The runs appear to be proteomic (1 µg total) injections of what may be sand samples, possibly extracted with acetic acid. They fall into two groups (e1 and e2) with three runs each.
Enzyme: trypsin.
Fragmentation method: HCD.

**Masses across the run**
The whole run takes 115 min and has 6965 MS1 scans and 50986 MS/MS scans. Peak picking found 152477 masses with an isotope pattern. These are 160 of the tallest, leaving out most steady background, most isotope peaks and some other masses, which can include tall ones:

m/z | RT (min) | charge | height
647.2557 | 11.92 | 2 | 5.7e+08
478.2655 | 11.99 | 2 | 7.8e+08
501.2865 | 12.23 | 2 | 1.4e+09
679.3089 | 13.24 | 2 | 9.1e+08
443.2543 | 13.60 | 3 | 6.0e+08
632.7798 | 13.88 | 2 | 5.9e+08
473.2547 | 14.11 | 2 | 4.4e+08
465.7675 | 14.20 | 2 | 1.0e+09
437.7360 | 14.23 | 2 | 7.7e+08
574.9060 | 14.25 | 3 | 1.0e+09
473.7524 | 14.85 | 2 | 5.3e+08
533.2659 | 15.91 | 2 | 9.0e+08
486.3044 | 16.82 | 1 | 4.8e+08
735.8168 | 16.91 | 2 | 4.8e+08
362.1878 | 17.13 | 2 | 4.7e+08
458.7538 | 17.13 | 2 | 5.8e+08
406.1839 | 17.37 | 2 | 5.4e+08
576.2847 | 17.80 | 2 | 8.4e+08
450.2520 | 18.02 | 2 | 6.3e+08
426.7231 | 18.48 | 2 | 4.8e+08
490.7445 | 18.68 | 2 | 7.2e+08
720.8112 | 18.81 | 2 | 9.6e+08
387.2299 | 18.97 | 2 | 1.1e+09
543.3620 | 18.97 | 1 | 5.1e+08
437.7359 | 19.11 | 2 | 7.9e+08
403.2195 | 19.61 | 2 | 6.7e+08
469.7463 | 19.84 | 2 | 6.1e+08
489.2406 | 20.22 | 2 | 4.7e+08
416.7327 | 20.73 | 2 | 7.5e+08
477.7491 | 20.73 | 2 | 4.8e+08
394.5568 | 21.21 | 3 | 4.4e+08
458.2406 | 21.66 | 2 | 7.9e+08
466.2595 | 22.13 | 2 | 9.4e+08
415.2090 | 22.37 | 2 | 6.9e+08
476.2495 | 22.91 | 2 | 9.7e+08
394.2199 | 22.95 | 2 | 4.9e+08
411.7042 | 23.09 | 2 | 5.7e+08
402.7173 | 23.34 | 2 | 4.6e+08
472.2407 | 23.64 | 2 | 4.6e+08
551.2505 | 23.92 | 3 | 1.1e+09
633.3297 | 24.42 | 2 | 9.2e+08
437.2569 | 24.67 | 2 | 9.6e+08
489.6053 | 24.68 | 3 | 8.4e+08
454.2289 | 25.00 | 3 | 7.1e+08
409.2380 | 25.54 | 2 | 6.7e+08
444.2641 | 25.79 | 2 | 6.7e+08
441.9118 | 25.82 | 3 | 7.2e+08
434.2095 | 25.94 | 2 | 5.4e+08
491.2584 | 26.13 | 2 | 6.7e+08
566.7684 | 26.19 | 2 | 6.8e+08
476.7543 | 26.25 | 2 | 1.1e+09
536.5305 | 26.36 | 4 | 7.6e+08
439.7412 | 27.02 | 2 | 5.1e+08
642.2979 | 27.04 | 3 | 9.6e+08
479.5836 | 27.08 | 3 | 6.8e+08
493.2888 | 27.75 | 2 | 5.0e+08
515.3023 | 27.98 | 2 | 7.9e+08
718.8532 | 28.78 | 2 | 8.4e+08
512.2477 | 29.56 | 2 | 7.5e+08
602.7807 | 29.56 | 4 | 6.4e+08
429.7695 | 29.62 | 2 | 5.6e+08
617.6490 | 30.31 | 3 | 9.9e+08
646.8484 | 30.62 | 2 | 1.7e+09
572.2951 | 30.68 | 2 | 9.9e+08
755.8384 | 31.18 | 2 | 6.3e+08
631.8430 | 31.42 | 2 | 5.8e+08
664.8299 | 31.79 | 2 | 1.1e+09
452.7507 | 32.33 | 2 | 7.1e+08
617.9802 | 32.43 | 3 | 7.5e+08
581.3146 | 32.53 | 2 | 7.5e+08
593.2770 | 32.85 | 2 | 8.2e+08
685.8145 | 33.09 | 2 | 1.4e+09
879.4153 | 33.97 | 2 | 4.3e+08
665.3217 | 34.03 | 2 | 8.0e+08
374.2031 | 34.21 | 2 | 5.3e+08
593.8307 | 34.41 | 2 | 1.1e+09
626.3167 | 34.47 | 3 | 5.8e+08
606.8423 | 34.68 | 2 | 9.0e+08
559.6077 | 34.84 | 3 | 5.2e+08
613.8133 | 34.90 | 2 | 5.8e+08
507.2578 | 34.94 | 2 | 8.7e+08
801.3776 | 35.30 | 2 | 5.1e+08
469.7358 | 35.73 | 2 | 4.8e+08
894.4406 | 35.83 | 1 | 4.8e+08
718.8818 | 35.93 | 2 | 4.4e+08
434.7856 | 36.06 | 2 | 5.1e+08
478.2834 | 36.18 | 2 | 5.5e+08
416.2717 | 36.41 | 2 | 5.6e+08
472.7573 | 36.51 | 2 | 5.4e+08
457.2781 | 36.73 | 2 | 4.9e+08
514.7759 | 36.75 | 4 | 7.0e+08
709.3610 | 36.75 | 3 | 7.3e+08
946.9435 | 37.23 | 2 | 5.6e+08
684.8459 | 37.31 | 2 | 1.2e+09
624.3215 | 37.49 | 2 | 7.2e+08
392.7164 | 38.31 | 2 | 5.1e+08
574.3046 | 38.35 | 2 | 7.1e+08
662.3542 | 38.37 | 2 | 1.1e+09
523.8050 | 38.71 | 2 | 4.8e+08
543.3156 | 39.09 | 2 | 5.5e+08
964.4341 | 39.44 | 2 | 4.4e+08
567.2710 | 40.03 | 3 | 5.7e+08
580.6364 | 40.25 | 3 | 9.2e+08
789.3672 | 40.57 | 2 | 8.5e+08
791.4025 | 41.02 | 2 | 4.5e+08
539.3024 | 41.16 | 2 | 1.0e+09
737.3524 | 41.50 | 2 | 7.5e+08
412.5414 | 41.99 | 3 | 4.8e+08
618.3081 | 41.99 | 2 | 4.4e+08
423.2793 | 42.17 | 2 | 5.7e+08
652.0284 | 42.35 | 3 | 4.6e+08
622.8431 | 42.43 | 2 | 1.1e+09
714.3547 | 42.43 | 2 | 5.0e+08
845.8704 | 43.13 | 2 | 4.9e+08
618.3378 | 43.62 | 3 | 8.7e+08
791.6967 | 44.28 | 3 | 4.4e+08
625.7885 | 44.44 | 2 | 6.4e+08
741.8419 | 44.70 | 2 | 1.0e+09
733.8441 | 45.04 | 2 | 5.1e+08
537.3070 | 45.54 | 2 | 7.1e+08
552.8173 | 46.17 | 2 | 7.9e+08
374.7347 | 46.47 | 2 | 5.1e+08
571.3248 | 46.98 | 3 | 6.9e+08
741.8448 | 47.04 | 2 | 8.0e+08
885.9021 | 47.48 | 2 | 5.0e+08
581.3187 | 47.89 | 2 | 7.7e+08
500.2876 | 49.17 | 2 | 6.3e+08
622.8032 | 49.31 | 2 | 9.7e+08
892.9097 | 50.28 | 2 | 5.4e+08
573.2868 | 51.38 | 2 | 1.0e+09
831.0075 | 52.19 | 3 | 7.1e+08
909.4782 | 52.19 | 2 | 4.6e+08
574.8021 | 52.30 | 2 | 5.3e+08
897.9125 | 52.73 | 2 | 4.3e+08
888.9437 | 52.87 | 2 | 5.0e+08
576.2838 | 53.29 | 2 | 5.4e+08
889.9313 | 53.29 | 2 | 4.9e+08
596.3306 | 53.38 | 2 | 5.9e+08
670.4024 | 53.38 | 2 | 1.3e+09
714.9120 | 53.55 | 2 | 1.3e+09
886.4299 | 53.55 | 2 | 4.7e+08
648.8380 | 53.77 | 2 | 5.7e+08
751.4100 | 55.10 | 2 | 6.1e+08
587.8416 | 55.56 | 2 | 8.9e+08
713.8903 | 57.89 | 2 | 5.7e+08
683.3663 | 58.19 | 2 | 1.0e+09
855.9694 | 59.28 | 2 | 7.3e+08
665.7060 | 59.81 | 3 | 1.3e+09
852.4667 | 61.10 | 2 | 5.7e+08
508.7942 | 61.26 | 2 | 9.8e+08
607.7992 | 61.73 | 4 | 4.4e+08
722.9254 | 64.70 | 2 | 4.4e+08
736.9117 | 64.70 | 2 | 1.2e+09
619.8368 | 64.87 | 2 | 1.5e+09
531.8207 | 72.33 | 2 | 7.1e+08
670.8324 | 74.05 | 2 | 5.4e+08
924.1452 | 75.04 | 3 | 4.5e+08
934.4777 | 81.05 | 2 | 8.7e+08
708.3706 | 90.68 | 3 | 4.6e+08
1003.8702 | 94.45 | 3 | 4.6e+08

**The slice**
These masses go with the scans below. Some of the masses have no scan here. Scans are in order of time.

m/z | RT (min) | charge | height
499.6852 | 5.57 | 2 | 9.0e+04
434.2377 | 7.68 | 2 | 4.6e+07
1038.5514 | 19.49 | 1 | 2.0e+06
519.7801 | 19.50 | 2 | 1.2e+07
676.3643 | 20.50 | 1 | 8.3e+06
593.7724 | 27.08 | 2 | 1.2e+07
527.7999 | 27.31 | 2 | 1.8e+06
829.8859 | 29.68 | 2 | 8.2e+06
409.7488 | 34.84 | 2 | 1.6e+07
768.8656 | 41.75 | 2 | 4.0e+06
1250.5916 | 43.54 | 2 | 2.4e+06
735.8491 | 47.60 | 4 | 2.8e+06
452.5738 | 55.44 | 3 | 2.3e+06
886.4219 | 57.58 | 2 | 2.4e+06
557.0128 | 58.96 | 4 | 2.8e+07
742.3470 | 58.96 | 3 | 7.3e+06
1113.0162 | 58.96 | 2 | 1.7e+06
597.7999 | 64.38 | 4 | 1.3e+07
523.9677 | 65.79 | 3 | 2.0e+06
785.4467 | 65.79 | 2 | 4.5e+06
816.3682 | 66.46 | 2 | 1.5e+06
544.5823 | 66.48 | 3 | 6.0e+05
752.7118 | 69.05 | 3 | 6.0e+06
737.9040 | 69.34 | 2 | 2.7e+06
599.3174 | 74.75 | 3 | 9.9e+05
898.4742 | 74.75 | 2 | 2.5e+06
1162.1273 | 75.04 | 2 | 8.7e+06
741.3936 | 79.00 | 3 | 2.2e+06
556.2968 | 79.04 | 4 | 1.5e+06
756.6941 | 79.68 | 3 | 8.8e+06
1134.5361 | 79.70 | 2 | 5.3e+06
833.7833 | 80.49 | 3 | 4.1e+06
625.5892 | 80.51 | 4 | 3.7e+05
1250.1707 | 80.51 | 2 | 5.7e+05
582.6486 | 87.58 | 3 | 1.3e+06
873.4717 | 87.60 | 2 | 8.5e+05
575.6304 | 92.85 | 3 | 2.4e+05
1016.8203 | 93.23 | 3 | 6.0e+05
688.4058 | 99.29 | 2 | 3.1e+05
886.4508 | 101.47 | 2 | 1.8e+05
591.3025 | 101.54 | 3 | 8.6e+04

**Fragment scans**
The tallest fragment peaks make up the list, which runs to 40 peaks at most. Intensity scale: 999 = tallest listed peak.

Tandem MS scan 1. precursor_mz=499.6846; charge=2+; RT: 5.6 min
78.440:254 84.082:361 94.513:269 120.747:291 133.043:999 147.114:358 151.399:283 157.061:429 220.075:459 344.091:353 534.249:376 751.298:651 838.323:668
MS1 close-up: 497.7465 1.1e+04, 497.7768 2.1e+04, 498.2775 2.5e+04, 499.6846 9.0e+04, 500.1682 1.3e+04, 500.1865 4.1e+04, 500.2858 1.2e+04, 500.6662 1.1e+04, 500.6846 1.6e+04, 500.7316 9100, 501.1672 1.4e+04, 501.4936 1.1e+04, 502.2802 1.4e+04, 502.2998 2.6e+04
Likeliest peptide: C(cam)SGC(cam)C(cam)QAR
Probability correct: 85%
Other possibilities: something unlisted (15%)
Fragment assignments:
a1: 133.043
a2: 220.075
y4: 534.249
y6: 751.298
y7: 838.323

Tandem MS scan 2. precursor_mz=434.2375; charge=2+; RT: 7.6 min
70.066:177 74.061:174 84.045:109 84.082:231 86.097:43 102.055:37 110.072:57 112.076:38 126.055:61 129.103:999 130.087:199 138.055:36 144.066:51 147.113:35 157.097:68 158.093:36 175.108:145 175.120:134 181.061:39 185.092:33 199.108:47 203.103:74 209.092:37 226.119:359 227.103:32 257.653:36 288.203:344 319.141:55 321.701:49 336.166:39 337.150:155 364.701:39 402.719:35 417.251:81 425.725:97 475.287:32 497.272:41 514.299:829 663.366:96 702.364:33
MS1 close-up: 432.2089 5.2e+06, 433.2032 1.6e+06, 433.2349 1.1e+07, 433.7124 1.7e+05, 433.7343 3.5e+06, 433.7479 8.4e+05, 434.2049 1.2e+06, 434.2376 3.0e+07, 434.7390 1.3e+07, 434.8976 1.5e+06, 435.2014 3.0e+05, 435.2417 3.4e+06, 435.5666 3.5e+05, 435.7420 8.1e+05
Likeliest peptide: (pyro)-QNKPELR
Probability correct: 99%
Fragment assignments:
imm(P): 70.066
a1: 84.045
imm(K-NH3): 84.082
imm(L/I): 86.097
imm(E): 102.055
y1-NH3: 158.093
y1: 175.120
int. PE-CO: 199.108
int. PE-H2O: 209.092
b4++: 226.119
int. PE: 227.103
y4++: 257.653
y2: 288.203
y5++: 321.701
b3-H2O: 336.166
b3-NH3: 337.150
y3: 417.251
p-NH3++: 425.725
y4-NH3: 497.272
y4: 514.299

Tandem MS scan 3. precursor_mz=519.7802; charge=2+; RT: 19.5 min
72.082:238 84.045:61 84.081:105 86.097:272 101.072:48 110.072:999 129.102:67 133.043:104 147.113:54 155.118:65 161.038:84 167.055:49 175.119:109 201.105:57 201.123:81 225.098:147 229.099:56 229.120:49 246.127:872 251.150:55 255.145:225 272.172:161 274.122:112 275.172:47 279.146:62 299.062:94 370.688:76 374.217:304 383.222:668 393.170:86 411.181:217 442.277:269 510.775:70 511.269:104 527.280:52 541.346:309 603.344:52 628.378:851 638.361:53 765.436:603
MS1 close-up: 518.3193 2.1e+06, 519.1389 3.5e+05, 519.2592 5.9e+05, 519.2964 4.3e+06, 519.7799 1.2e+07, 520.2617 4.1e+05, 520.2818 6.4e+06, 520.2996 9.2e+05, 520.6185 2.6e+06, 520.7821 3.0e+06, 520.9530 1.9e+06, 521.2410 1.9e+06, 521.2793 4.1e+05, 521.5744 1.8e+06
Likeliest peptide: C(cam)IHSVGLPR
Probability correct: 90%
Fragment assignments:
imm(V): 72.082
imm(L/I): 86.097
imm(H): 110.072
a1: 133.043
y1: 175.119
int. HS: 225.098
a2: 246.127
int. IH: 251.150
y2-NH3: 255.145
y2: 272.172
b2: 274.122
y7-H2O++: 374.217
y7++: 383.222
b3-H2O: 393.170
b3: 411.181
y4: 442.277
p-H2O++: 510.775
p-NH3++: 511.269
y5: 541.346
y6: 628.378
y7: 765.436

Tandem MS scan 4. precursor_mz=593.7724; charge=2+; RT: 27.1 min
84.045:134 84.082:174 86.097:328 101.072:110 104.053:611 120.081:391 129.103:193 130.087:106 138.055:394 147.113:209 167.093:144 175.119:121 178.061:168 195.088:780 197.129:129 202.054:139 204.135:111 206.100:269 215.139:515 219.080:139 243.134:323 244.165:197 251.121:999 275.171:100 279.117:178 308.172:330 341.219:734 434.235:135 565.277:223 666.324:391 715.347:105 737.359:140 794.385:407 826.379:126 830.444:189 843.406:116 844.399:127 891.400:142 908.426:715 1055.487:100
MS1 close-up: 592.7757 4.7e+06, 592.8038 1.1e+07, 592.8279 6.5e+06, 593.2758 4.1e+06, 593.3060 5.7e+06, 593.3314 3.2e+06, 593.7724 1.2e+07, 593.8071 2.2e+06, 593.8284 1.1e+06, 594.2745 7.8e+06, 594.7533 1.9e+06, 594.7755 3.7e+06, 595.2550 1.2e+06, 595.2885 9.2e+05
Likeliest peptide: MFNGATMATSR
Probability correct: 99%
Fragment assignments:
imm(M): 104.053
imm(F): 120.081
y1: 175.119
a2: 251.121
b2: 279.117
y4: 434.235
y5: 565.277
y6: 666.324
y7: 737.359
y8: 794.385
y9-NH3: 891.400
y9: 908.426
y10: 1055.487

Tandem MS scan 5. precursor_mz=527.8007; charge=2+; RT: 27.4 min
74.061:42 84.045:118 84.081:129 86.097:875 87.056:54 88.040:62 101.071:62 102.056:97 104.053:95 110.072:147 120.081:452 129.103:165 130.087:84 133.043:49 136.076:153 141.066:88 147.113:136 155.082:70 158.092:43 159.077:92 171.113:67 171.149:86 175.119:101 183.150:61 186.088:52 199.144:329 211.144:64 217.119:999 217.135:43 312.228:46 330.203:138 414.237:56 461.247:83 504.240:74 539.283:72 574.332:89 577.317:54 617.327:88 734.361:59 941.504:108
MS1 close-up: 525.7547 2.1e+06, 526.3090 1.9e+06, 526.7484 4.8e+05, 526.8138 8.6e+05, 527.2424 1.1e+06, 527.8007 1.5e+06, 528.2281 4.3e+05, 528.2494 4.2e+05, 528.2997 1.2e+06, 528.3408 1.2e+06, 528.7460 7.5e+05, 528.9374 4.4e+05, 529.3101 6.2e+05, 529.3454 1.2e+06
Likeliest peptide: IGGPLLNQDK
Probability correct: 95%
Fragment assignments:
imm(Q-NH3): 84.045
imm(K-NH3): 84.081
imm(L/I): 86.097
imm(N): 87.056
imm(D): 88.040
imm(Q): 101.071
y1-H2O: 129.103
y1-NH3: 130.087
y1: 147.113
b2: 171.113
y7++: 414.237
y4: 504.240
y5: 617.327
y9: 941.504

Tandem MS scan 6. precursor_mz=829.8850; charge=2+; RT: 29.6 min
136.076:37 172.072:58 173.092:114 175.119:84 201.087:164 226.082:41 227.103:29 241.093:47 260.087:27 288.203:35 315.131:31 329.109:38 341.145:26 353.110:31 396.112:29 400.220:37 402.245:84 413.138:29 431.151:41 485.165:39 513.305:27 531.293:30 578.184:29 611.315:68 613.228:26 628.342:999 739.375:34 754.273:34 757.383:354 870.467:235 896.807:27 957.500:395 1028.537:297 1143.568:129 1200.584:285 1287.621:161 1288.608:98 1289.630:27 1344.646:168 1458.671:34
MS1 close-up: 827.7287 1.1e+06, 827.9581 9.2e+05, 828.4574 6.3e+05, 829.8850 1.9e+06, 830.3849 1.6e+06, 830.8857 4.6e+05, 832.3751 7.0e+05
Likeliest peptide: AENGSGDASLEPENLR
Probability correct: 99%
Fragment assignments:
int. NG: 172.072
a2: 173.092
y1: 175.119
b2: 201.087
int. EP: 227.103
int. SGD: 260.087
y2: 288.203
b3: 315.131
int. PEN: 341.145
y3: 402.245
y4: 531.293
y5-NH3: 611.315
b7-H2O: 613.228
y5: 628.342
y6-H2O: 739.375
y6: 757.383
y7: 870.467
y8: 957.500
y9: 1028.537
y10: 1143.568
y11: 1200.584
y12: 1287.621
y13: 1344.646
y14: 1458.671

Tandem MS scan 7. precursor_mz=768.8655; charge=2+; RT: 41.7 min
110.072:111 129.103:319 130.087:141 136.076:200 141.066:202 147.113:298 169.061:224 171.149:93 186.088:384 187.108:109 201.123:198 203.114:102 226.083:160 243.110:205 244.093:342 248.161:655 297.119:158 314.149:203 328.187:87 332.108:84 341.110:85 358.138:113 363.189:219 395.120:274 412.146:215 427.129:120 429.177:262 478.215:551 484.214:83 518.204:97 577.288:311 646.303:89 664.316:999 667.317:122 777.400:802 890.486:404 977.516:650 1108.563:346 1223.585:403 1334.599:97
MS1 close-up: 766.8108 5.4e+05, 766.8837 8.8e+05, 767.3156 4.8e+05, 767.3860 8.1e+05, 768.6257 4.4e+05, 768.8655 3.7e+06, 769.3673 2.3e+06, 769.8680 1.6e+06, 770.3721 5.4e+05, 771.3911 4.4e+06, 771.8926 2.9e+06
Likeliest peptide: ANQDMSLLSVDDTK
Probability correct: 99%
Fragment assignments:
y1-H2O: 129.103
y1-NH3: 130.087
y1: 147.113
b2-NH3: 169.061
b2: 186.088
int. SV: 187.108
int. SL: 201.123
int. NQ: 243.110
int. QD: 244.093
y2: 248.161
b3-NH3: 297.119
b3: 314.149
int. DDT: 332.108
int. NQD: 358.138
y3: 363.189
b4-NH3: 412.146
b4: 429.177
y4: 478.215
y5: 577.288
y6-H2O: 646.303
y6: 664.316
y12-H2O++: 667.317
y7: 777.400
y8: 890.486
y9: 977.516
y10: 1108.563
y11: 1223.585

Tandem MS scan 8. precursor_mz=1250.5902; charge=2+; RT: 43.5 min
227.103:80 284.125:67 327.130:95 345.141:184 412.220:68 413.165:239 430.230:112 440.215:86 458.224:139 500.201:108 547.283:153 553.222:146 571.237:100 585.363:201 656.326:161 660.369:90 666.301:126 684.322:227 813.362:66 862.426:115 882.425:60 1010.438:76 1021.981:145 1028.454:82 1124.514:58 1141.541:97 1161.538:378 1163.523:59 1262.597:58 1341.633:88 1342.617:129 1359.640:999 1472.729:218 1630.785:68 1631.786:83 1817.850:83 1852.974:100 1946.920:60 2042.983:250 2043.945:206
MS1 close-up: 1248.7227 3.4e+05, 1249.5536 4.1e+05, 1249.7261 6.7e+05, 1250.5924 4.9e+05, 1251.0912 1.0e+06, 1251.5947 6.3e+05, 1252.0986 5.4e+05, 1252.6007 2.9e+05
Likeliest peptide: SAEGLPEGESALPTPSDSDISQANK
Probability correct: 90%
Fragment assignments:
int. PE: 227.103
int. PEG: 284.125
b4-H2O: 327.130
b4: 345.141
int. PEGE: 413.165
a5: 430.230
b5-H2O: 440.215
b5: 458.224
int. PEGES: 500.201
y5: 547.283
int. PEGESA: 571.237
a7: 656.326
y6: 660.369
b7: 684.322
y8: 862.426
b11-H2O: 1010.438
y20++: 1021.981
b11: 1028.454
b12: 1141.541
y11: 1161.538
y12: 1262.597
y13-H2O: 1341.633
y13-NH3: 1342.617
y13: 1359.640
y14: 1472.729
y16: 1630.785
y16 M+1: 1631.786

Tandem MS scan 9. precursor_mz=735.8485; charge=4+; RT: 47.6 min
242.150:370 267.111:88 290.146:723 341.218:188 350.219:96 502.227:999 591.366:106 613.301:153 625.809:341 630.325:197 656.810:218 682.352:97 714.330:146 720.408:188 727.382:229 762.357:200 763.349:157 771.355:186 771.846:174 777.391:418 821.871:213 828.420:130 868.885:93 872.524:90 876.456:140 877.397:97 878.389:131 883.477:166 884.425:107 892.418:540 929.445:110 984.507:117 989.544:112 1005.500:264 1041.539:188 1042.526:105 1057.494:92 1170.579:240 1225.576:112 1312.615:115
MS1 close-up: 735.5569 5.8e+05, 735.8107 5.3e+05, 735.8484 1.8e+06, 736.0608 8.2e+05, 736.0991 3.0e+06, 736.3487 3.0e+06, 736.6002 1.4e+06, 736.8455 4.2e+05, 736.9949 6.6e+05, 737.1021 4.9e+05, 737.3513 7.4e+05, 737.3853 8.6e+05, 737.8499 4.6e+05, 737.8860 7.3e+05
Likeliest peptide: IQVLHEYTGEQTNDSGYIDFKPDDR
Probability correct: 99%
Fragment assignments:
b2: 242.150
int. HE: 267.111
y2: 290.146
b3: 341.218
int. VLH: 350.219
y4: 502.227
b5: 591.366
y10++: 613.301
y5: 630.325
y11++: 656.810
y12++: 714.330
b6: 720.408
y13++: 771.355
y6: 777.391
y14++: 821.871
y15-NH3++: 877.397
b16-NH3++: 878.389
b7: 883.477
b23+++: 884.425
y7: 892.418
b8: 984.507
y8: 1005.500
b9: 1041.539
b10: 1170.579
y10: 1225.576
y11: 1312.615

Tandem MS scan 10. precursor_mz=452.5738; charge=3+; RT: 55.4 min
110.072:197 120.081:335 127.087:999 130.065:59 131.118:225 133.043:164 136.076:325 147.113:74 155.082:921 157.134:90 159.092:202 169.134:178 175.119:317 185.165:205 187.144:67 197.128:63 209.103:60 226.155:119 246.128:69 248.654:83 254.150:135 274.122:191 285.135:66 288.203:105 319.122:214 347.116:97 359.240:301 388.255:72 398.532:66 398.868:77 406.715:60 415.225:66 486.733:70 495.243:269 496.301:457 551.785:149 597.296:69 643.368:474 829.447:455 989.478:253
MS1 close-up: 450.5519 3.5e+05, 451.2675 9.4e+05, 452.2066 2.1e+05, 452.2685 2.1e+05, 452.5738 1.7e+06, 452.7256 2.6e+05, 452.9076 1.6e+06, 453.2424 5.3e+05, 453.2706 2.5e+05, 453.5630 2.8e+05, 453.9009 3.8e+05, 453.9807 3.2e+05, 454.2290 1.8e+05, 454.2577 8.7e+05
Likeliest peptide: GPVLC(cam)WFHAIR
Probability correct: 99%
Fragment assignments:
imm(H): 110.072
imm(F): 120.081
a2: 127.087
imm(C(cam)): 133.043
b2: 155.082
imm(W): 159.092
int. PV-CO: 169.134
y1: 175.119
int. PV: 197.128
int. HA: 209.103
a3: 226.155
int. LC(cam)-CO: 246.128
y4++: 248.654
b3: 254.150
int. LC(cam): 274.122
int. FH: 285.135
y2: 288.203
int. C(cam)W-CO: 319.122
int. C(cam)W: 347.116
y3: 359.240
y6-NH3++: 406.715
y6++: 415.225
y7-NH3++: 486.733
y7++: 495.243
y4: 496.301
y8++: 551.785
y5: 643.368
y6: 829.447
y7: 989.478

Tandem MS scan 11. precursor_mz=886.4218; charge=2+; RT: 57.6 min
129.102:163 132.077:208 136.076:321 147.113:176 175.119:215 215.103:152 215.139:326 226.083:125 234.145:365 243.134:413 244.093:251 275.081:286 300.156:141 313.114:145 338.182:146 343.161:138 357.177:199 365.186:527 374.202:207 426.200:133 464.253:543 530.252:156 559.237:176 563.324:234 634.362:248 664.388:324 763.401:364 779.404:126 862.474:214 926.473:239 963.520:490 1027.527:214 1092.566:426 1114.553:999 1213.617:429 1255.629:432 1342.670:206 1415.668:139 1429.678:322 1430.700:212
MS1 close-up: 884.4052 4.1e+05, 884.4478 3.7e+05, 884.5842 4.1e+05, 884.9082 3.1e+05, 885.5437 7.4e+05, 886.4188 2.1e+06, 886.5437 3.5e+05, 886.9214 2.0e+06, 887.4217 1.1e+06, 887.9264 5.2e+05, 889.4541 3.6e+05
Likeliest peptide: IENC(cam)YETVEAVVMSK
Probability correct: 99%
Fragment assignments:
y1-H2O: 129.102
imm(Y): 136.076
y1: 147.113
a2: 215.139
int. EN-H2O: 226.083
y2: 234.145
b2: 243.134
int. EN: 244.093
int. NC(cam): 275.081
int. VEA: 300.156
b3: 357.177
y3: 365.186
y4: 464.253
y5: 563.324
y6: 634.362
y7: 763.401
y8: 862.474
y9: 963.520
y10: 1092.566
y11: 1255.629
y12: 1415.668

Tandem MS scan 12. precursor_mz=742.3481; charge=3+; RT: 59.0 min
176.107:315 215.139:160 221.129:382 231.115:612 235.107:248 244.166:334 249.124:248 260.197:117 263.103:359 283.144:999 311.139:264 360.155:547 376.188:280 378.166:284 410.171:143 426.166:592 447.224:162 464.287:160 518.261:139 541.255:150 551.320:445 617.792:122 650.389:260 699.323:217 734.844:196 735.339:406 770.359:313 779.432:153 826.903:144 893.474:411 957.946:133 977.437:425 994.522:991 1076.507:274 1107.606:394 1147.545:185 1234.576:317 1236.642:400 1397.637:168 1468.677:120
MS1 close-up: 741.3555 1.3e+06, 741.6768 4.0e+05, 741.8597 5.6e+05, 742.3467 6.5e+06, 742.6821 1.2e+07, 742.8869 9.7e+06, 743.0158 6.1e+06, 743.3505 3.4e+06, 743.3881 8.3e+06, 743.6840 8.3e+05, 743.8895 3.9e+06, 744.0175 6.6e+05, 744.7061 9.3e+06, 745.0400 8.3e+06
Likeliest peptide: YFDFLAAYSAVNQGHC(cam)HPK
Probability correct: 99%
Fragment assignments:
int. AY: 235.107
y2: 244.166
int. FD: 263.103
a2: 283.144
b2: 311.139
int. DFL: 376.188
int. FDF: 410.171
b3: 426.166
int. DFLA: 447.224
y4: 541.255
y11++: 617.792
y12++: 699.323
y13++: 734.844
y6: 735.339
y14++: 770.359
y15++: 826.903
y17++: 957.946
y8: 977.437
y9: 1076.507
y10: 1147.545
y11: 1234.576
y12: 1397.637
y13: 1468.677
Probable co-eluting peptide: FTEITNEVSGFIK (2+, m/z 742.89): b2 249.124, y2 260.197, b3 378.166, y4 464.287, y5 551.320, y6 650.389, y7 779.432, y8 893.474, y9 994.522, y10 1107.606, y11 1236.642

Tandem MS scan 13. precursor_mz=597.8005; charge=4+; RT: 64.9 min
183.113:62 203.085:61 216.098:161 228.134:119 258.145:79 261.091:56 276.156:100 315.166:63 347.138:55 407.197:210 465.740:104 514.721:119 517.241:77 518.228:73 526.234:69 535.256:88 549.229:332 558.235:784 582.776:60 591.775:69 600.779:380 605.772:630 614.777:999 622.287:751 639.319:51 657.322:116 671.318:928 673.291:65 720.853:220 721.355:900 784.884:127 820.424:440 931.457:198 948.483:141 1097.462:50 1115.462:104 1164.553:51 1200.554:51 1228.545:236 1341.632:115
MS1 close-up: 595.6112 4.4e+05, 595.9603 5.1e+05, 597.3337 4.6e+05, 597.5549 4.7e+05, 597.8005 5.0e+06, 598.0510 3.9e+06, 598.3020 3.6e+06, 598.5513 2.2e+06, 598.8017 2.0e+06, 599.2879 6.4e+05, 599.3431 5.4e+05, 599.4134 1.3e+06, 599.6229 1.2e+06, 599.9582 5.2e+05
Likeliest peptide: MM(ox)HTRPEESLLVQVVSQMEK
Probability correct: 75%
Other possibilities: M(ox)MHTRPEESLLVQVVSQMEK (20%)
The fragments leave the site open.
Fragment assignments, assuming the first:
int. SQ: 216.098
int. VQ: 228.134
y2-H2O: 258.145
int. ME: 261.091
y2: 276.156
int. VSQ: 315.166
int. SQM: 347.138
y3: 407.197
y8-H2O++: 465.740
b8++: 514.721
y4-H2O: 517.241
y4-NH3: 518.228
y4: 535.256
b9-H2O++: 549.229
b9++: 558.235
b10-H2O++: 605.772
b10++: 614.777
y5: 622.287
b11++: 671.318
b5: 673.291
b12++: 720.853
y6: 721.355
b13++: 784.884
y7: 820.424
y8-NH3: 931.457
y8: 948.483
b9: 1115.462
b10-CH4SO: 1164.553
a10: 1200.554
b10: 1228.545
b11: 1341.632

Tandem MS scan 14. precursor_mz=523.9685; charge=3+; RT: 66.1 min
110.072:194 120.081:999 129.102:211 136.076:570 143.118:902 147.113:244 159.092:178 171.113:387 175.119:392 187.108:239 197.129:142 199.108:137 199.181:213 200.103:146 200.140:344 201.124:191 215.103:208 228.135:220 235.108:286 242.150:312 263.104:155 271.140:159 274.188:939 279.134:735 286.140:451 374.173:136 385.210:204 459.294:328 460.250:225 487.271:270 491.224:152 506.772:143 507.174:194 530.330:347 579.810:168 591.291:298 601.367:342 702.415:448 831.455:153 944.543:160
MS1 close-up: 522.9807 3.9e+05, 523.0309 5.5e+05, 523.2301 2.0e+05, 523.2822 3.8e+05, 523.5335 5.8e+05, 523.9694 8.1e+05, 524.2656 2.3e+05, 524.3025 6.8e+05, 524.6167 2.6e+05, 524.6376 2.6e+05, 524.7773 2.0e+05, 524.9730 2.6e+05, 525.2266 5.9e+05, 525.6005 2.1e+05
Likeliest peptide: GLDVIQLETAAGAAIK
Probability correct: 99%
Fragment assignments:
y1-H2O: 129.102
a2: 143.118
y1: 147.113
b2: 171.113
int. AAG: 200.103
int. AAGA: 271.140
b3: 286.140
b4: 385.210
y5: 459.294
y6: 530.330
y7: 601.367
y8: 702.415
y9: 831.455
y10: 944.543

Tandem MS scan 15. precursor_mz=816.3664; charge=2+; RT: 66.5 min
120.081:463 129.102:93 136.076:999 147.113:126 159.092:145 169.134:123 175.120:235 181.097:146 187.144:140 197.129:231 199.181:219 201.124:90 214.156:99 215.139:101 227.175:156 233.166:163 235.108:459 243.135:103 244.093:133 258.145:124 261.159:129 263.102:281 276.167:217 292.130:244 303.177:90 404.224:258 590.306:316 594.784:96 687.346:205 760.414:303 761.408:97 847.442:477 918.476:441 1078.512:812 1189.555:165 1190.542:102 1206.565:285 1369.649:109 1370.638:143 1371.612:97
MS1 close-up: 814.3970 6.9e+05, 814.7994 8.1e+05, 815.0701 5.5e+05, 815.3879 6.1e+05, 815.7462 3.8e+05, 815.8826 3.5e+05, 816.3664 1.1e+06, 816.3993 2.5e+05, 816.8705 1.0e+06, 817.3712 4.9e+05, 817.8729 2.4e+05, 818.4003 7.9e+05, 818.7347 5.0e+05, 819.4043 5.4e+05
Likeliest peptide: N(deam)FYQC(cam)ASGLWTQR
Probability correct: 98%
Fragment assignments:
imm(F): 120.081
imm(Y): 136.076
imm(W): 159.092
y1: 175.120
a2: 235.108
int. SGL: 258.145
b2: 263.102
int. YQ: 292.130
y2: 303.177
y3: 404.224
y4: 590.306
y10-H2O++: 594.784
y6: 760.414
y7: 847.442
y8: 918.476
y9: 1078.512
y10-NH3: 1189.555
y10: 1206.565
y11: 1369.649

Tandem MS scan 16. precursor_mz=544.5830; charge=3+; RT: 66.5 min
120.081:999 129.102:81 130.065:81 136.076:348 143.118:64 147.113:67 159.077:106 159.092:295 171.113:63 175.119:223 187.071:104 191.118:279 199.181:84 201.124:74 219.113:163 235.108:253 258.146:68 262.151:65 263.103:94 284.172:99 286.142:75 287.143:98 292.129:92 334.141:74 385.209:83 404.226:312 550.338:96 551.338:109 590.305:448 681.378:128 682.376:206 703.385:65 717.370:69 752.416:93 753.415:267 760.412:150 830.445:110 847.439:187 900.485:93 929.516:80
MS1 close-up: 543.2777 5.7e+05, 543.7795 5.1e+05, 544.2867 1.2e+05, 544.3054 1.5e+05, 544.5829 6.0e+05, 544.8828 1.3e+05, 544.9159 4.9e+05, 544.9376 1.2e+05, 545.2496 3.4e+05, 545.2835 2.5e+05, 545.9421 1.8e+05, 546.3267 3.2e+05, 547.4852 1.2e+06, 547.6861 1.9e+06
Same neutral mass as scan 15, in a different charge state and at about the same time. Shared peaks include scan 15's b2, y1, y3, y4, y6 and y7.
Likeliest peptide: N(deam)FYQC(cam)ASGLWTQR
Probability correct: 95%
Fragment assignments:
imm(F): 120.081
imm(Y): 136.076
int. GL-CO: 143.118
int. AS: 159.077
imm(W): 159.092
int. GL: 171.113
y1: 175.119
a2: 235.108
int. SGL: 258.146
b2: 263.103
y4-NH3++: 287.143
int. YQ: 292.129
y3: 404.226
y4: 590.305
y5: 703.385
y6: 760.412
y7: 847.439

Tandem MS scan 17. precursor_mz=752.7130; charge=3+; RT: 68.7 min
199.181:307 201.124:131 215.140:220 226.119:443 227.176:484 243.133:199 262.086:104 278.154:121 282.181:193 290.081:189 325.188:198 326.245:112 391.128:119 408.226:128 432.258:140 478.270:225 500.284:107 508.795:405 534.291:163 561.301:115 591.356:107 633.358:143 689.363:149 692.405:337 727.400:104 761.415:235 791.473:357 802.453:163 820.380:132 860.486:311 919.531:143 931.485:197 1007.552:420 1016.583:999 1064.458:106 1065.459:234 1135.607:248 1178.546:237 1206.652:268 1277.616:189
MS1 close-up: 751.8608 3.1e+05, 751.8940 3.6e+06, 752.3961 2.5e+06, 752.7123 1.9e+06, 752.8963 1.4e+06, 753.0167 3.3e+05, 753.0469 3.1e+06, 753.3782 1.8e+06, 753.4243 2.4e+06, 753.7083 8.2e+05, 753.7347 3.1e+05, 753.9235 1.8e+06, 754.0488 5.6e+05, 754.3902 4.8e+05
Likeliest peptide: LETTEYTC(cam)ELPQVTISLMK
Probability correct: 90%
Fragment assignments:
a2: 215.140
b2: 243.133
y2: 278.154
int. PQV: 325.188
int. TC(cam)E: 391.128
y4: 478.270
y9-NH3++: 500.284
y9++: 508.795
y5: 591.356
y6: 692.405
y7: 791.473
b7-H2O: 820.380
y8: 919.531
y9: 1016.583
Probable co-eluting peptide: VSIAQFVQVAASSAK (2+, m/z 753.42): y6 534.291, y7 633.358, y8 761.415, y9 860.486, y10 1007.552, y11 1135.607, y12 1206.652

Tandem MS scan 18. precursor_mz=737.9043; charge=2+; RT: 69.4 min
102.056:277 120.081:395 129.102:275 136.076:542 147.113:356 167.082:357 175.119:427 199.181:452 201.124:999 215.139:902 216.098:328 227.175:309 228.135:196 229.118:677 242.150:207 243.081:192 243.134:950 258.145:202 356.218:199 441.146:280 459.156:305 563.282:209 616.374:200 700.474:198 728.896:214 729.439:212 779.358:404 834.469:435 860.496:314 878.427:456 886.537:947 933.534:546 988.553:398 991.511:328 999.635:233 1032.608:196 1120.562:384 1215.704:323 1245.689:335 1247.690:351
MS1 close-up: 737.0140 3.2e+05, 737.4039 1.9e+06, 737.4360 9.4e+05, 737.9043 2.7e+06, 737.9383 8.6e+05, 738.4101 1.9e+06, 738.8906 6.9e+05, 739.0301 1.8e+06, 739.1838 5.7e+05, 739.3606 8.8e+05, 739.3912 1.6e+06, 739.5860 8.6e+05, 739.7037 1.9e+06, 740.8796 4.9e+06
Likeliest peptide: QMDTLGEVVTLIR
Probability correct: 90%
Fragment assignments:
imm(E): 102.056
y1: 175.119
b2-NH3: 243.081
b4-NH3: 459.156
y6: 700.474
p-H2O++: 728.896
y8: 886.537
y9: 999.635
y11: 1215.704

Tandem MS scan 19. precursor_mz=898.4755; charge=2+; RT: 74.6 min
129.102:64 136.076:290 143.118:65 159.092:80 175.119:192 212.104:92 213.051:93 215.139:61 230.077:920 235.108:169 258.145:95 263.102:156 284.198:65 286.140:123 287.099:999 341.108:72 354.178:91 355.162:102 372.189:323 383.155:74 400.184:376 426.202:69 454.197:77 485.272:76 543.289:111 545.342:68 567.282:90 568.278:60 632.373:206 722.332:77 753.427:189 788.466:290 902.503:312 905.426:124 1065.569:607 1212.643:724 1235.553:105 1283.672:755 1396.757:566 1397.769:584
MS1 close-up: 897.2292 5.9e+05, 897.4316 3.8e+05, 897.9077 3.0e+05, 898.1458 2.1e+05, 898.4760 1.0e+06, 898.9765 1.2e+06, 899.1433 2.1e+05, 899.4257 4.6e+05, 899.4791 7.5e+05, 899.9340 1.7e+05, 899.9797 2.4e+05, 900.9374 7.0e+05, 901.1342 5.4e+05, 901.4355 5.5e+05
Likeliest peptide: NDGILAFYNGVSASVLR
Probability correct: 99%
Fragment assignments:
imm(Y): 136.076
y1: 175.119
b2-NH3: 213.051
b2: 230.077
int. VSA: 258.145
int. GIL: 284.198
int. DGI: 286.140
b3: 287.099
a4: 372.189
b4-NH3: 383.155
b4: 400.184
y5: 545.342
b6-NH3: 567.282
y6: 632.373
y8: 788.466
y9: 902.503
y10: 1065.569
y11: 1212.643
y12: 1283.672
y13: 1396.757
y13 M+1: 1397.769

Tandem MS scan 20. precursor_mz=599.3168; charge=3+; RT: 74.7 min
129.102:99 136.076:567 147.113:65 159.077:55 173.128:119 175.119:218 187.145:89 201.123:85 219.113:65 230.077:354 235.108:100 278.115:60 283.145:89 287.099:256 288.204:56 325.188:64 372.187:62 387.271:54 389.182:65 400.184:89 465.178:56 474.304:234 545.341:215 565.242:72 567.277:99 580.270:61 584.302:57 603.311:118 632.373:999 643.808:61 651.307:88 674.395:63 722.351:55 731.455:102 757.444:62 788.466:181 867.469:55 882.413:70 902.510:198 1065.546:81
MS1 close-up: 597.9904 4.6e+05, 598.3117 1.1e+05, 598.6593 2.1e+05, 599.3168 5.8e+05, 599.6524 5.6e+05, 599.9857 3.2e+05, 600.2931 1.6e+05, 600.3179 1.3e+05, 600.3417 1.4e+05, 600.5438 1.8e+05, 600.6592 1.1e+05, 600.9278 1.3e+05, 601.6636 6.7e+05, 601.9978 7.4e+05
Same neutral mass as scan 19, at another charge and at about the same time. Recurring here: scan 19's b2, b3, b4, y1, y5, y6, y8 and y9.
Likeliest peptide: NDGILAFYNGVSASVLR
Probability correct: 99%
Fragment assignments:
imm(Y): 136.076
int. SA: 159.077
y1: 175.119
int. AF: 219.113
b2: 230.077
int. YN: 278.115
b3: 287.099
y2: 288.204
a4: 372.187
y3: 387.271
b4: 400.184
y4: 474.304
y5: 545.341
b6-NH3: 567.277
b6: 584.302
y6: 632.373
y8: 788.466
y9: 902.510

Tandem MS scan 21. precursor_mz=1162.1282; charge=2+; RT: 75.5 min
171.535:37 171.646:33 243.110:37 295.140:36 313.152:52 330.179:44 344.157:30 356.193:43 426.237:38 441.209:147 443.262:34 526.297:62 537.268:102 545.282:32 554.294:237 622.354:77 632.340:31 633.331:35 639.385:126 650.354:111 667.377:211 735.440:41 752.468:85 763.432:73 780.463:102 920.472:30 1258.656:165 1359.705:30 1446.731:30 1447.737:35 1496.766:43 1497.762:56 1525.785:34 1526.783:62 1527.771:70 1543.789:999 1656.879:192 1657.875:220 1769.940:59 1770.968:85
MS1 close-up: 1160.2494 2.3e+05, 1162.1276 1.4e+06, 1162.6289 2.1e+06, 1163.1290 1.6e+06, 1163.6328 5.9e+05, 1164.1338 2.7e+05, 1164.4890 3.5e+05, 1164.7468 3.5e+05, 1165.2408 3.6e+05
Likeliest peptide: LPTNQLLPSTPIENFLNQQR
Probability correct: 90%
Fragment assignments:
int. NQ: 243.110
int. PTN-H2O: 295.140
int. PTN: 313.152
int. TNQ: 344.157
int. NQL: 356.193
b4: 426.237
int. PTNQ: 441.209
a5: 526.297
b5-NH3: 537.268
y4: 545.282
b5: 554.294
a6: 639.385
b6-NH3: 650.354
b6: 667.377
a7: 752.468
b7-NH3: 763.432
b7: 780.463
y10: 1258.656
y11: 1359.705
y12: 1446.731
y12 M+1: 1447.737
y13-H2O: 1525.785
y13-H2O M+1: 1526.783
y13: 1543.789
y14: 1656.879
y14 M+1: 1657.875
y15: 1769.940

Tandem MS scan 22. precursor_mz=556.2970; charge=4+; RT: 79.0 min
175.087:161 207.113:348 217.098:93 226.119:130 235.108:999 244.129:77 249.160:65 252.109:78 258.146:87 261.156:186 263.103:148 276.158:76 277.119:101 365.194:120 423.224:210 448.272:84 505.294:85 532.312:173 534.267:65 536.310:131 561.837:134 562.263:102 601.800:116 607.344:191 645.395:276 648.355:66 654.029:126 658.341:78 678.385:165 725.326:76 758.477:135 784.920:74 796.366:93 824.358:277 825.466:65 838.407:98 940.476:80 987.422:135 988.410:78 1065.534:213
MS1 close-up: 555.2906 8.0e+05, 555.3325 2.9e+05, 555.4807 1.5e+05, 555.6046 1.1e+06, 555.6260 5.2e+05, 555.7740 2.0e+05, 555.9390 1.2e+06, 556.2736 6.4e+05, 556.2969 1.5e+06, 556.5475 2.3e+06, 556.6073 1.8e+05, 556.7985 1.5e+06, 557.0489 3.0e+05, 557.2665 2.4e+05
Likeliest peptide: DFFREEYILNHLIGTLNK
Probability correct: 99%
Fragment assignments:
a2: 235.108
y2-NH3: 244.129
int. NH: 252.109
y5-NH3++: 258.146
y2: 261.156
b2: 263.103
int. LNH: 365.194
y8++: 448.272
y9++: 505.294
y5: 532.312
y10++: 561.837
int. FREE: 562.263
y6: 645.395
y16+++: 654.029
y7: 758.477
a6: 796.366
b6: 824.358
b7: 987.422

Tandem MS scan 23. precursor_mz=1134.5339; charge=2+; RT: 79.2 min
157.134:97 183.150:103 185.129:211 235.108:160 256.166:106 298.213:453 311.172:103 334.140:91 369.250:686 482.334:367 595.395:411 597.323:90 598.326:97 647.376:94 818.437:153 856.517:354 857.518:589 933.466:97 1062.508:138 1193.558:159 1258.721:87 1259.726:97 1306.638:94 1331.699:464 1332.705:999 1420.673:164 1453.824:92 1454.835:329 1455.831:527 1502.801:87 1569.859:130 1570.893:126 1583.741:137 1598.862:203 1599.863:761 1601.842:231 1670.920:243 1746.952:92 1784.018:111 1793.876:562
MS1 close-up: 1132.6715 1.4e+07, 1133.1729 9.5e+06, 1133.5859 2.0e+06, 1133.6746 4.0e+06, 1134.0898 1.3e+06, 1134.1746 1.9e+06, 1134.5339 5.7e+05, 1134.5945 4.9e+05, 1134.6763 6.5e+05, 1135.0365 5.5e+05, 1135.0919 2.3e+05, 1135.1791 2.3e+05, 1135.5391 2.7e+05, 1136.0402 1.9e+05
Likeliest peptide: GTGC(cam)VPLYNLMEDAATAEISR
Probability correct: 90%
Fragment assignments:
y8: 818.437
y9: 933.466
y10: 1062.508
y11: 1193.558
y12: 1306.638
y13: 1420.673
y14: 1583.741
y16: 1793.876

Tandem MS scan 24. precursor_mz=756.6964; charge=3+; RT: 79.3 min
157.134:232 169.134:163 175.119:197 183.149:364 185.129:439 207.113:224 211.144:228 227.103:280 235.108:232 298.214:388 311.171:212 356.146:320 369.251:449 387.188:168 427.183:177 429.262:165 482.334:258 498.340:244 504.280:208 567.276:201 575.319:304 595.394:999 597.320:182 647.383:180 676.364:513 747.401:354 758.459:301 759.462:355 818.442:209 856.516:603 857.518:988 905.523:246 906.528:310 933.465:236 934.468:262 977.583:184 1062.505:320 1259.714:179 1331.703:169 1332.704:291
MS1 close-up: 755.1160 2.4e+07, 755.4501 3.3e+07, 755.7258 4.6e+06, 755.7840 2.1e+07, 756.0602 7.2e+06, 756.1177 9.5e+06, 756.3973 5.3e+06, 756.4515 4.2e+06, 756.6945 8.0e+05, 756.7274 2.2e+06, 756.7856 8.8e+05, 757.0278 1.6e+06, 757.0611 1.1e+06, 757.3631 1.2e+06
Same neutral mass as scan 23, in a different charge state and at about the same time. Shared peaks include that scan's y8, y9 and y10.
Likeliest peptide: GTGC(cam)VPLYNLMEDAATAEISR
Probability correct: 90%
Fragment assignments:
y1: 175.119
y4: 504.280
y5: 575.319
y6: 676.364
y7: 747.401
y8: 818.442
y9: 933.465
y10: 1062.505
Probable co-eluting peptide: AYVGEFPGIPEEAFYPPIIR (3+, m/z 755.73): b2 235.108, y4 498.340, y5 595.394, y6 758.459, y7 905.523, b9 934.468, y11 1331.703

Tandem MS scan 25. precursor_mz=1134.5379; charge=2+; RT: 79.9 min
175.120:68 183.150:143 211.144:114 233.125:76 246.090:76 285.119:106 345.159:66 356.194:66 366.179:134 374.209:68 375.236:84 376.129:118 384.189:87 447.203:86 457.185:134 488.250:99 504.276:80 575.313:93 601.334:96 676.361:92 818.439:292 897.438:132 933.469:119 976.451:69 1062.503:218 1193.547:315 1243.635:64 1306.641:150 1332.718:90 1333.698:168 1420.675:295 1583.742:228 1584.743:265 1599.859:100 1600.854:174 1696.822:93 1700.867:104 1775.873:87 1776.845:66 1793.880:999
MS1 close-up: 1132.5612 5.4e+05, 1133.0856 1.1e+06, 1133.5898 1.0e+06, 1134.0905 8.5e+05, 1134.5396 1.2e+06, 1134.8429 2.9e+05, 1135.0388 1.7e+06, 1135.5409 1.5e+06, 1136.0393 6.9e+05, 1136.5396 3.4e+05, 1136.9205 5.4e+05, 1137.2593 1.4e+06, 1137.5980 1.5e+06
Same neutral mass as scan 24, in a different charge state. The peaks in common include that scan's y1, y4, y5, y6, y8, y9 and y10.
Likeliest peptide: GTGC(cam)VPLYNLMEDAATAEISR
Probability correct: 99%
Fragment assignments:
y1: 175.120
int. PL-CO: 183.150
int. PL: 211.144
int. PLY: 374.209
y3: 375.236
b4: 376.129
b5-H2O: 457.185
int. PLYN: 488.250
y4: 504.276
y5: 575.313
int. PLYNL: 601.334
y6: 676.361
y8: 818.439
y16++: 897.438
y9: 933.469
y10: 1062.503
y11: 1193.547
y12: 1306.641
y13: 1420.675
y14: 1583.742
y14 M+1: 1584.743
y15: 1696.822
y16-H2O: 1775.873
y16-NH3: 1776.845
y16: 1793.880

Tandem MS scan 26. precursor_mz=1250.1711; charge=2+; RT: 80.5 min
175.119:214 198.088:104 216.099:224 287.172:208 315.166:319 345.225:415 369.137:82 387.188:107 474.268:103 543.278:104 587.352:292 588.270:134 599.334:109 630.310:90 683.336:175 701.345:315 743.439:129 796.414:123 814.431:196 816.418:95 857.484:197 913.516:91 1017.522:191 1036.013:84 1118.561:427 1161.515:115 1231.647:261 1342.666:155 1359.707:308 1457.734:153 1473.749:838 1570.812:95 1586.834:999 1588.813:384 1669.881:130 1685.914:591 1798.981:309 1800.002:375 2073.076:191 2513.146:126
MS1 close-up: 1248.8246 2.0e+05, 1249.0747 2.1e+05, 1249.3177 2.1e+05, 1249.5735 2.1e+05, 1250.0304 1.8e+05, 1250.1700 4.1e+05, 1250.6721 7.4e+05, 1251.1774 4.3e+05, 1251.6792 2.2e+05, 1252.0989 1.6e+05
Likeliest peptide: ASGVIDSALVLNQLTC(cam)NGVLEGIR
Probability correct: 99%
Fragment assignments:
y1: 175.119
b3-H2O: 198.088
b3: 216.099
a4: 287.172
b4: 315.166
y3: 345.225
int. IDSA: 387.188
y4: 474.268
b6: 543.278
y5: 587.352
b7: 630.310
b8-H2O: 683.336
b8: 701.345
y7: 743.439
b9-H2O: 796.414
b9: 814.431
y8: 857.484
y9: 1017.522
y10: 1118.561
y11: 1231.647
y12: 1359.707
y13: 1473.749
y14: 1586.834
y15: 1685.914
y16: 1798.981

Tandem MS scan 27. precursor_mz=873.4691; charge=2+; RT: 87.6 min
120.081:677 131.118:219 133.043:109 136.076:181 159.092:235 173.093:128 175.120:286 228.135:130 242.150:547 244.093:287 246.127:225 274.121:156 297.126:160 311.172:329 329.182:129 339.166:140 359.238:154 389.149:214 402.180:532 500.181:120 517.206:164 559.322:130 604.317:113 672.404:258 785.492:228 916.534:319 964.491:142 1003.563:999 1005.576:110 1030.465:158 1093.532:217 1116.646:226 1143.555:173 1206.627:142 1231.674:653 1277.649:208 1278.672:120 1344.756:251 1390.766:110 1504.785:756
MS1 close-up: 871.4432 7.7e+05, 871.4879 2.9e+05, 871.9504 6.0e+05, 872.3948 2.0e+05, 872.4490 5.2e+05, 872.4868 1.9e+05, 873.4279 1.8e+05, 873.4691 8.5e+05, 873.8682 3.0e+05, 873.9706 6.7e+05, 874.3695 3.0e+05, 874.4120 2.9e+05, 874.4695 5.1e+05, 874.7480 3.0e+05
Likeliest peptide: IQC(cam)IDISMILAEAIR
Probability correct: 99%
Fragment assignments:
imm(C(cam)): 133.043
y1: 175.120
b2: 242.150
int. C(cam)I-CO: 246.127
int. C(cam)I: 274.121
y3: 359.238
int. C(cam)ID: 389.149
b3: 402.180
int. QC(cam)ID: 517.206
y5: 559.322
y6: 672.404
y7: 785.492
y8: 916.534
y9: 1003.563
y10: 1116.646
y11: 1231.674
y12: 1344.756
y13: 1504.785

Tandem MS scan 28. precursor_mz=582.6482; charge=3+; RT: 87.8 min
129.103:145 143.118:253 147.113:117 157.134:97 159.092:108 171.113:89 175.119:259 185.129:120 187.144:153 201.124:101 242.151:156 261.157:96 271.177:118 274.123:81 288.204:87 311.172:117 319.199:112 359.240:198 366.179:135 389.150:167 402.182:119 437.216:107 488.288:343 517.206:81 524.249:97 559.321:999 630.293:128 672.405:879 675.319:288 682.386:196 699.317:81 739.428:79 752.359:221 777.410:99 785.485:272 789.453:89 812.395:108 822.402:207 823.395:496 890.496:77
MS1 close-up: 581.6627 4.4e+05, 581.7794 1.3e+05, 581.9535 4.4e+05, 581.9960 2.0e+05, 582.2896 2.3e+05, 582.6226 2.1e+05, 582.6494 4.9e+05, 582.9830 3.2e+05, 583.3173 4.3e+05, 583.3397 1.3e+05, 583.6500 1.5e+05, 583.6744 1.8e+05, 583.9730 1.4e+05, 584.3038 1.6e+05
Same neutral mass as scan 27, in a different charge state and at about the same time. The peaks in common include scan 27's b2, b3, y1, y3, y5, y6 and y7.
Likeliest peptide: IQC(cam)IDISMILAEAIR
Probability correct: 99%
Fragment assignments:
int. LA-CO: 157.134
y1: 175.119
int. LA: 185.129
int. IS: 201.124
b2: 242.151
y2-NH3: 271.177
int. C(cam)I: 274.123
y2: 288.204
y3: 359.240
int. C(cam)ID: 389.150
b3: 402.182
y4: 488.288
int. QC(cam)ID: 517.206
y5: 559.321
b5: 630.293
y6: 672.405
y7: 785.485
b7-H2O: 812.395
Probable co-eluting peptide: DLHASLDAVFGGNWNK (3+, m/z 581.95): y1 147.113, y2 261.157, b3 366.179, b4 437.216, b5 524.249, y6 675.319, b7 752.359, b8 823.395

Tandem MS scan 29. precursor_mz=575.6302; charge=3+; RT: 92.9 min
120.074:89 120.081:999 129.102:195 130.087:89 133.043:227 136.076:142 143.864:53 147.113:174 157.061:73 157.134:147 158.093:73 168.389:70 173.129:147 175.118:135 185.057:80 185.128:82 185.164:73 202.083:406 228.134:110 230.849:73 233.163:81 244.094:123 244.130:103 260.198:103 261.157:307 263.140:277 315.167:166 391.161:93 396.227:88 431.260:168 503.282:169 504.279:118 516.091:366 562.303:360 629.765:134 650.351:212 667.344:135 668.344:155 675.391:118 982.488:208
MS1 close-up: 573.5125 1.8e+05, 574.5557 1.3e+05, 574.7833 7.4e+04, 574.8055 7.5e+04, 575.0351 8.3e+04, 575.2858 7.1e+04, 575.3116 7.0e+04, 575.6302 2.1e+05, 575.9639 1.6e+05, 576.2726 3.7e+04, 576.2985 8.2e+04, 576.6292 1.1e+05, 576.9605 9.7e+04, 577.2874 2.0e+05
Likeliest peptide: SNILDSIC(cam)FIMGINK
Probability correct: 99%
Fragment assignments:
imm(F): 120.081
y1-H2O: 129.102
y1-NH3: 130.087
imm(C(cam)): 133.043
y1: 147.113
b2-NH3: 185.057
b2: 202.083
int. NI: 228.134
y2-NH3: 244.130
y2: 261.157
b3: 315.167
y4: 431.260
y5: 562.303
y6: 675.391
y8: 982.488

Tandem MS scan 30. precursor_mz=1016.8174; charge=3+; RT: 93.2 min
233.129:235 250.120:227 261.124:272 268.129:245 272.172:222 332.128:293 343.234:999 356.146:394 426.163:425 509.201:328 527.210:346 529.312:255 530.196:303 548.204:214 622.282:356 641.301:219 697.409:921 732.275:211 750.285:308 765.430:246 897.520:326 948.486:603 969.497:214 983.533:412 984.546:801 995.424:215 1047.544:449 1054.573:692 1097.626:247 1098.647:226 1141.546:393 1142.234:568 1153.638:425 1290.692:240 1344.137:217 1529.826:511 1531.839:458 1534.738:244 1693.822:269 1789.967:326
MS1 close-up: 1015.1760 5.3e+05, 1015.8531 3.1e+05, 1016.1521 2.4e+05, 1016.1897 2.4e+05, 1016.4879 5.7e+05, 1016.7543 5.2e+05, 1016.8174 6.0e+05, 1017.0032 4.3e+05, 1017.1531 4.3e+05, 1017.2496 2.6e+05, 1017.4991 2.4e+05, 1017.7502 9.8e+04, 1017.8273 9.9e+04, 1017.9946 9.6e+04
Likeliest peptide: ESMEAMAMVN(deam)YPYPTSFLSSLPAWPVK picked at isotope +1
Probability correct: 70%
Other possibilities: ESMEAMAMVNYPYPTSFLSSLPAWPVK picked at isotope +2 (20%)
The 1 Da shift has two readings: isotope or deamidation.
Fragment assignments, assuming the first:
int. MEA: 332.128
y3: 343.234
y4: 529.312
b5-H2O: 530.196
b5: 548.204
y6: 697.409
b7-H2O: 732.275
b7: 750.285
y14++: 765.430
y8: 897.520
y9: 984.546
y10: 1097.626
y14: 1529.826
y16: 1789.967

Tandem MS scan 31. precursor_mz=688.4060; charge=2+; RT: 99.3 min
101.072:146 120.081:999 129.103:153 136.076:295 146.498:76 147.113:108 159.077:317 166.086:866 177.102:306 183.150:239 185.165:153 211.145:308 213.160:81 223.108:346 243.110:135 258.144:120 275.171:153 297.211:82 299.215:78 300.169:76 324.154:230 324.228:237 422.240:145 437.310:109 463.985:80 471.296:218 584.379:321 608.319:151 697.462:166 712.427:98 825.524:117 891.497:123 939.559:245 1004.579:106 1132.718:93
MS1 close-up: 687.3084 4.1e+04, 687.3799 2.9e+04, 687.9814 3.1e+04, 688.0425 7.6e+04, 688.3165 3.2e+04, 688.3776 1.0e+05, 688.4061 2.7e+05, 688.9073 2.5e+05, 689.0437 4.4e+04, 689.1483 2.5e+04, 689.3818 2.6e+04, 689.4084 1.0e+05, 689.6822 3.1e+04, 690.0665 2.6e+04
Likeliest peptide: IPLLFLQNITGF
Probability correct: 99%
Fragment assignments:
imm(Q): 101.072
imm(F): 120.081
int. TG: 159.077
y1: 166.086
a2: 183.150
b2: 211.145
y2: 223.108
int. QN: 243.110
y3: 324.154
b3: 324.228
b4: 437.310
int. PLLF: 471.296
b5: 584.379
b6: 697.462
b7: 825.524
b8: 939.559

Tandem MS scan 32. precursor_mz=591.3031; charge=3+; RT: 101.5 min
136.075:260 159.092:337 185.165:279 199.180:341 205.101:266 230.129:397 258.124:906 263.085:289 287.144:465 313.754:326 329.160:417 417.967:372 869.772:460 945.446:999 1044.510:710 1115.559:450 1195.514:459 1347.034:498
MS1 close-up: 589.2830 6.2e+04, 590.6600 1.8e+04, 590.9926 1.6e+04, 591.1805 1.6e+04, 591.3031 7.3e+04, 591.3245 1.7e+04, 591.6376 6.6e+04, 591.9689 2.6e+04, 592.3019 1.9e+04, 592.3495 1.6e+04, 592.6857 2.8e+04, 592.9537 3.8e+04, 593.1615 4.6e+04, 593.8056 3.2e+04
Likeliest peptide: (ac)-MIIAWAVSSFQDHPK
Probability correct: 90%
Fragment assignments:
imm(W): 159.092
b2: 287.144
int. AWA: 329.160
y8: 945.446
y9: 1044.510
y10: 1115.559

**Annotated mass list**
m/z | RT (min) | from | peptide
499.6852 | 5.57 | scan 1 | C(cam)SGC(cam)C(cam)QAR
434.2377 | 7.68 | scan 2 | (pyro)-QNKPELR
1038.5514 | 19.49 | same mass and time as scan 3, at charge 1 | C(cam)IHSVGLPR
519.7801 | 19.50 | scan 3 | C(cam)IHSVGLPR
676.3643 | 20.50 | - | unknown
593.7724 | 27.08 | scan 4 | MFNGATMATSR
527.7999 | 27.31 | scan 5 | IGGPLLNQDK
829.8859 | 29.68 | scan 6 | AENGSGDASLEPENLR
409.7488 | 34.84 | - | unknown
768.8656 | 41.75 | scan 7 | ANQDMSLLSVDDTK
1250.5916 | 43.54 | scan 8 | SAEGLPEGESALPTPSDSDISQANK
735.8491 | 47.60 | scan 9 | IQVLHEYTGEQTNDSGYIDFKPDDR
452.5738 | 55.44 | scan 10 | GPVLC(cam)WFHAIR
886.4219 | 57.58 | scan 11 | IENC(cam)YETVEAVVMSK
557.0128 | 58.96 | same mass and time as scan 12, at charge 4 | YFDFLAAYSAVNQGHC(cam)HPK
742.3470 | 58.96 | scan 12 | YFDFLAAYSAVNQGHC(cam)HPK
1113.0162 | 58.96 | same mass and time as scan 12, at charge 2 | YFDFLAAYSAVNQGHC(cam)HPK
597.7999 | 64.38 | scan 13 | MM(ox)HTRPEESLLVQVVSQMEK (site uncertain)
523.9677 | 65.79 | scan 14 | GLDVIQLETAAGAAIK
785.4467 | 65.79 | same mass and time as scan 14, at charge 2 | GLDVIQLETAAGAAIK
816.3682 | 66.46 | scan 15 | N(deam)FYQC(cam)ASGLWTQR
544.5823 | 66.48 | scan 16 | N(deam)FYQC(cam)ASGLWTQR
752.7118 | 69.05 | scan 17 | LETTEYTC(cam)ELPQVTISLMK
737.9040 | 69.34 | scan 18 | QMDTLGEVVTLIR
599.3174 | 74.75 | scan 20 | NDGILAFYNGVSASVLR
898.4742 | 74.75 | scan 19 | NDGILAFYNGVSASVLR
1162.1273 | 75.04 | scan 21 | LPTNQLLPSTPIENFLNQQR
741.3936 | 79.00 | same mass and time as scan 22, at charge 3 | DFFREEYILNHLIGTLNK
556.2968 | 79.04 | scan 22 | DFFREEYILNHLIGTLNK
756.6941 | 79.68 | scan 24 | GTGC(cam)VPLYNLMEDAATAEISR
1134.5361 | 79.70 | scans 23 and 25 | GTGC(cam)VPLYNLMEDAATAEISR
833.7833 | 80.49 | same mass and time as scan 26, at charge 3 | ASGVIDSALVLNQLTC(cam)NGVLEGIR
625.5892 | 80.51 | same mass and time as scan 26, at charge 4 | ASGVIDSALVLNQLTC(cam)NGVLEGIR
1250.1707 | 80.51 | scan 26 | ASGVIDSALVLNQLTC(cam)NGVLEGIR
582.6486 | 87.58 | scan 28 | IQC(cam)IDISMILAEAIR
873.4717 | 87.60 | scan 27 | IQC(cam)IDISMILAEAIR
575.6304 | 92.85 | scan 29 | SNILDSIC(cam)FIMGINK
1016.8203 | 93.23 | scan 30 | ESMEAMAMVN(deam)YPYPTSFLSSLPAWPVK picked at isotope +1 (uncertain)
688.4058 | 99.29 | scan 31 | IPLLFLQNITGF
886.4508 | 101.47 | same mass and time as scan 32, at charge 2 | (ac)-MIIAWAVSSFQDHPK
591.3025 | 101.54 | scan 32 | (ac)-MIIAWAVSSFQDHPK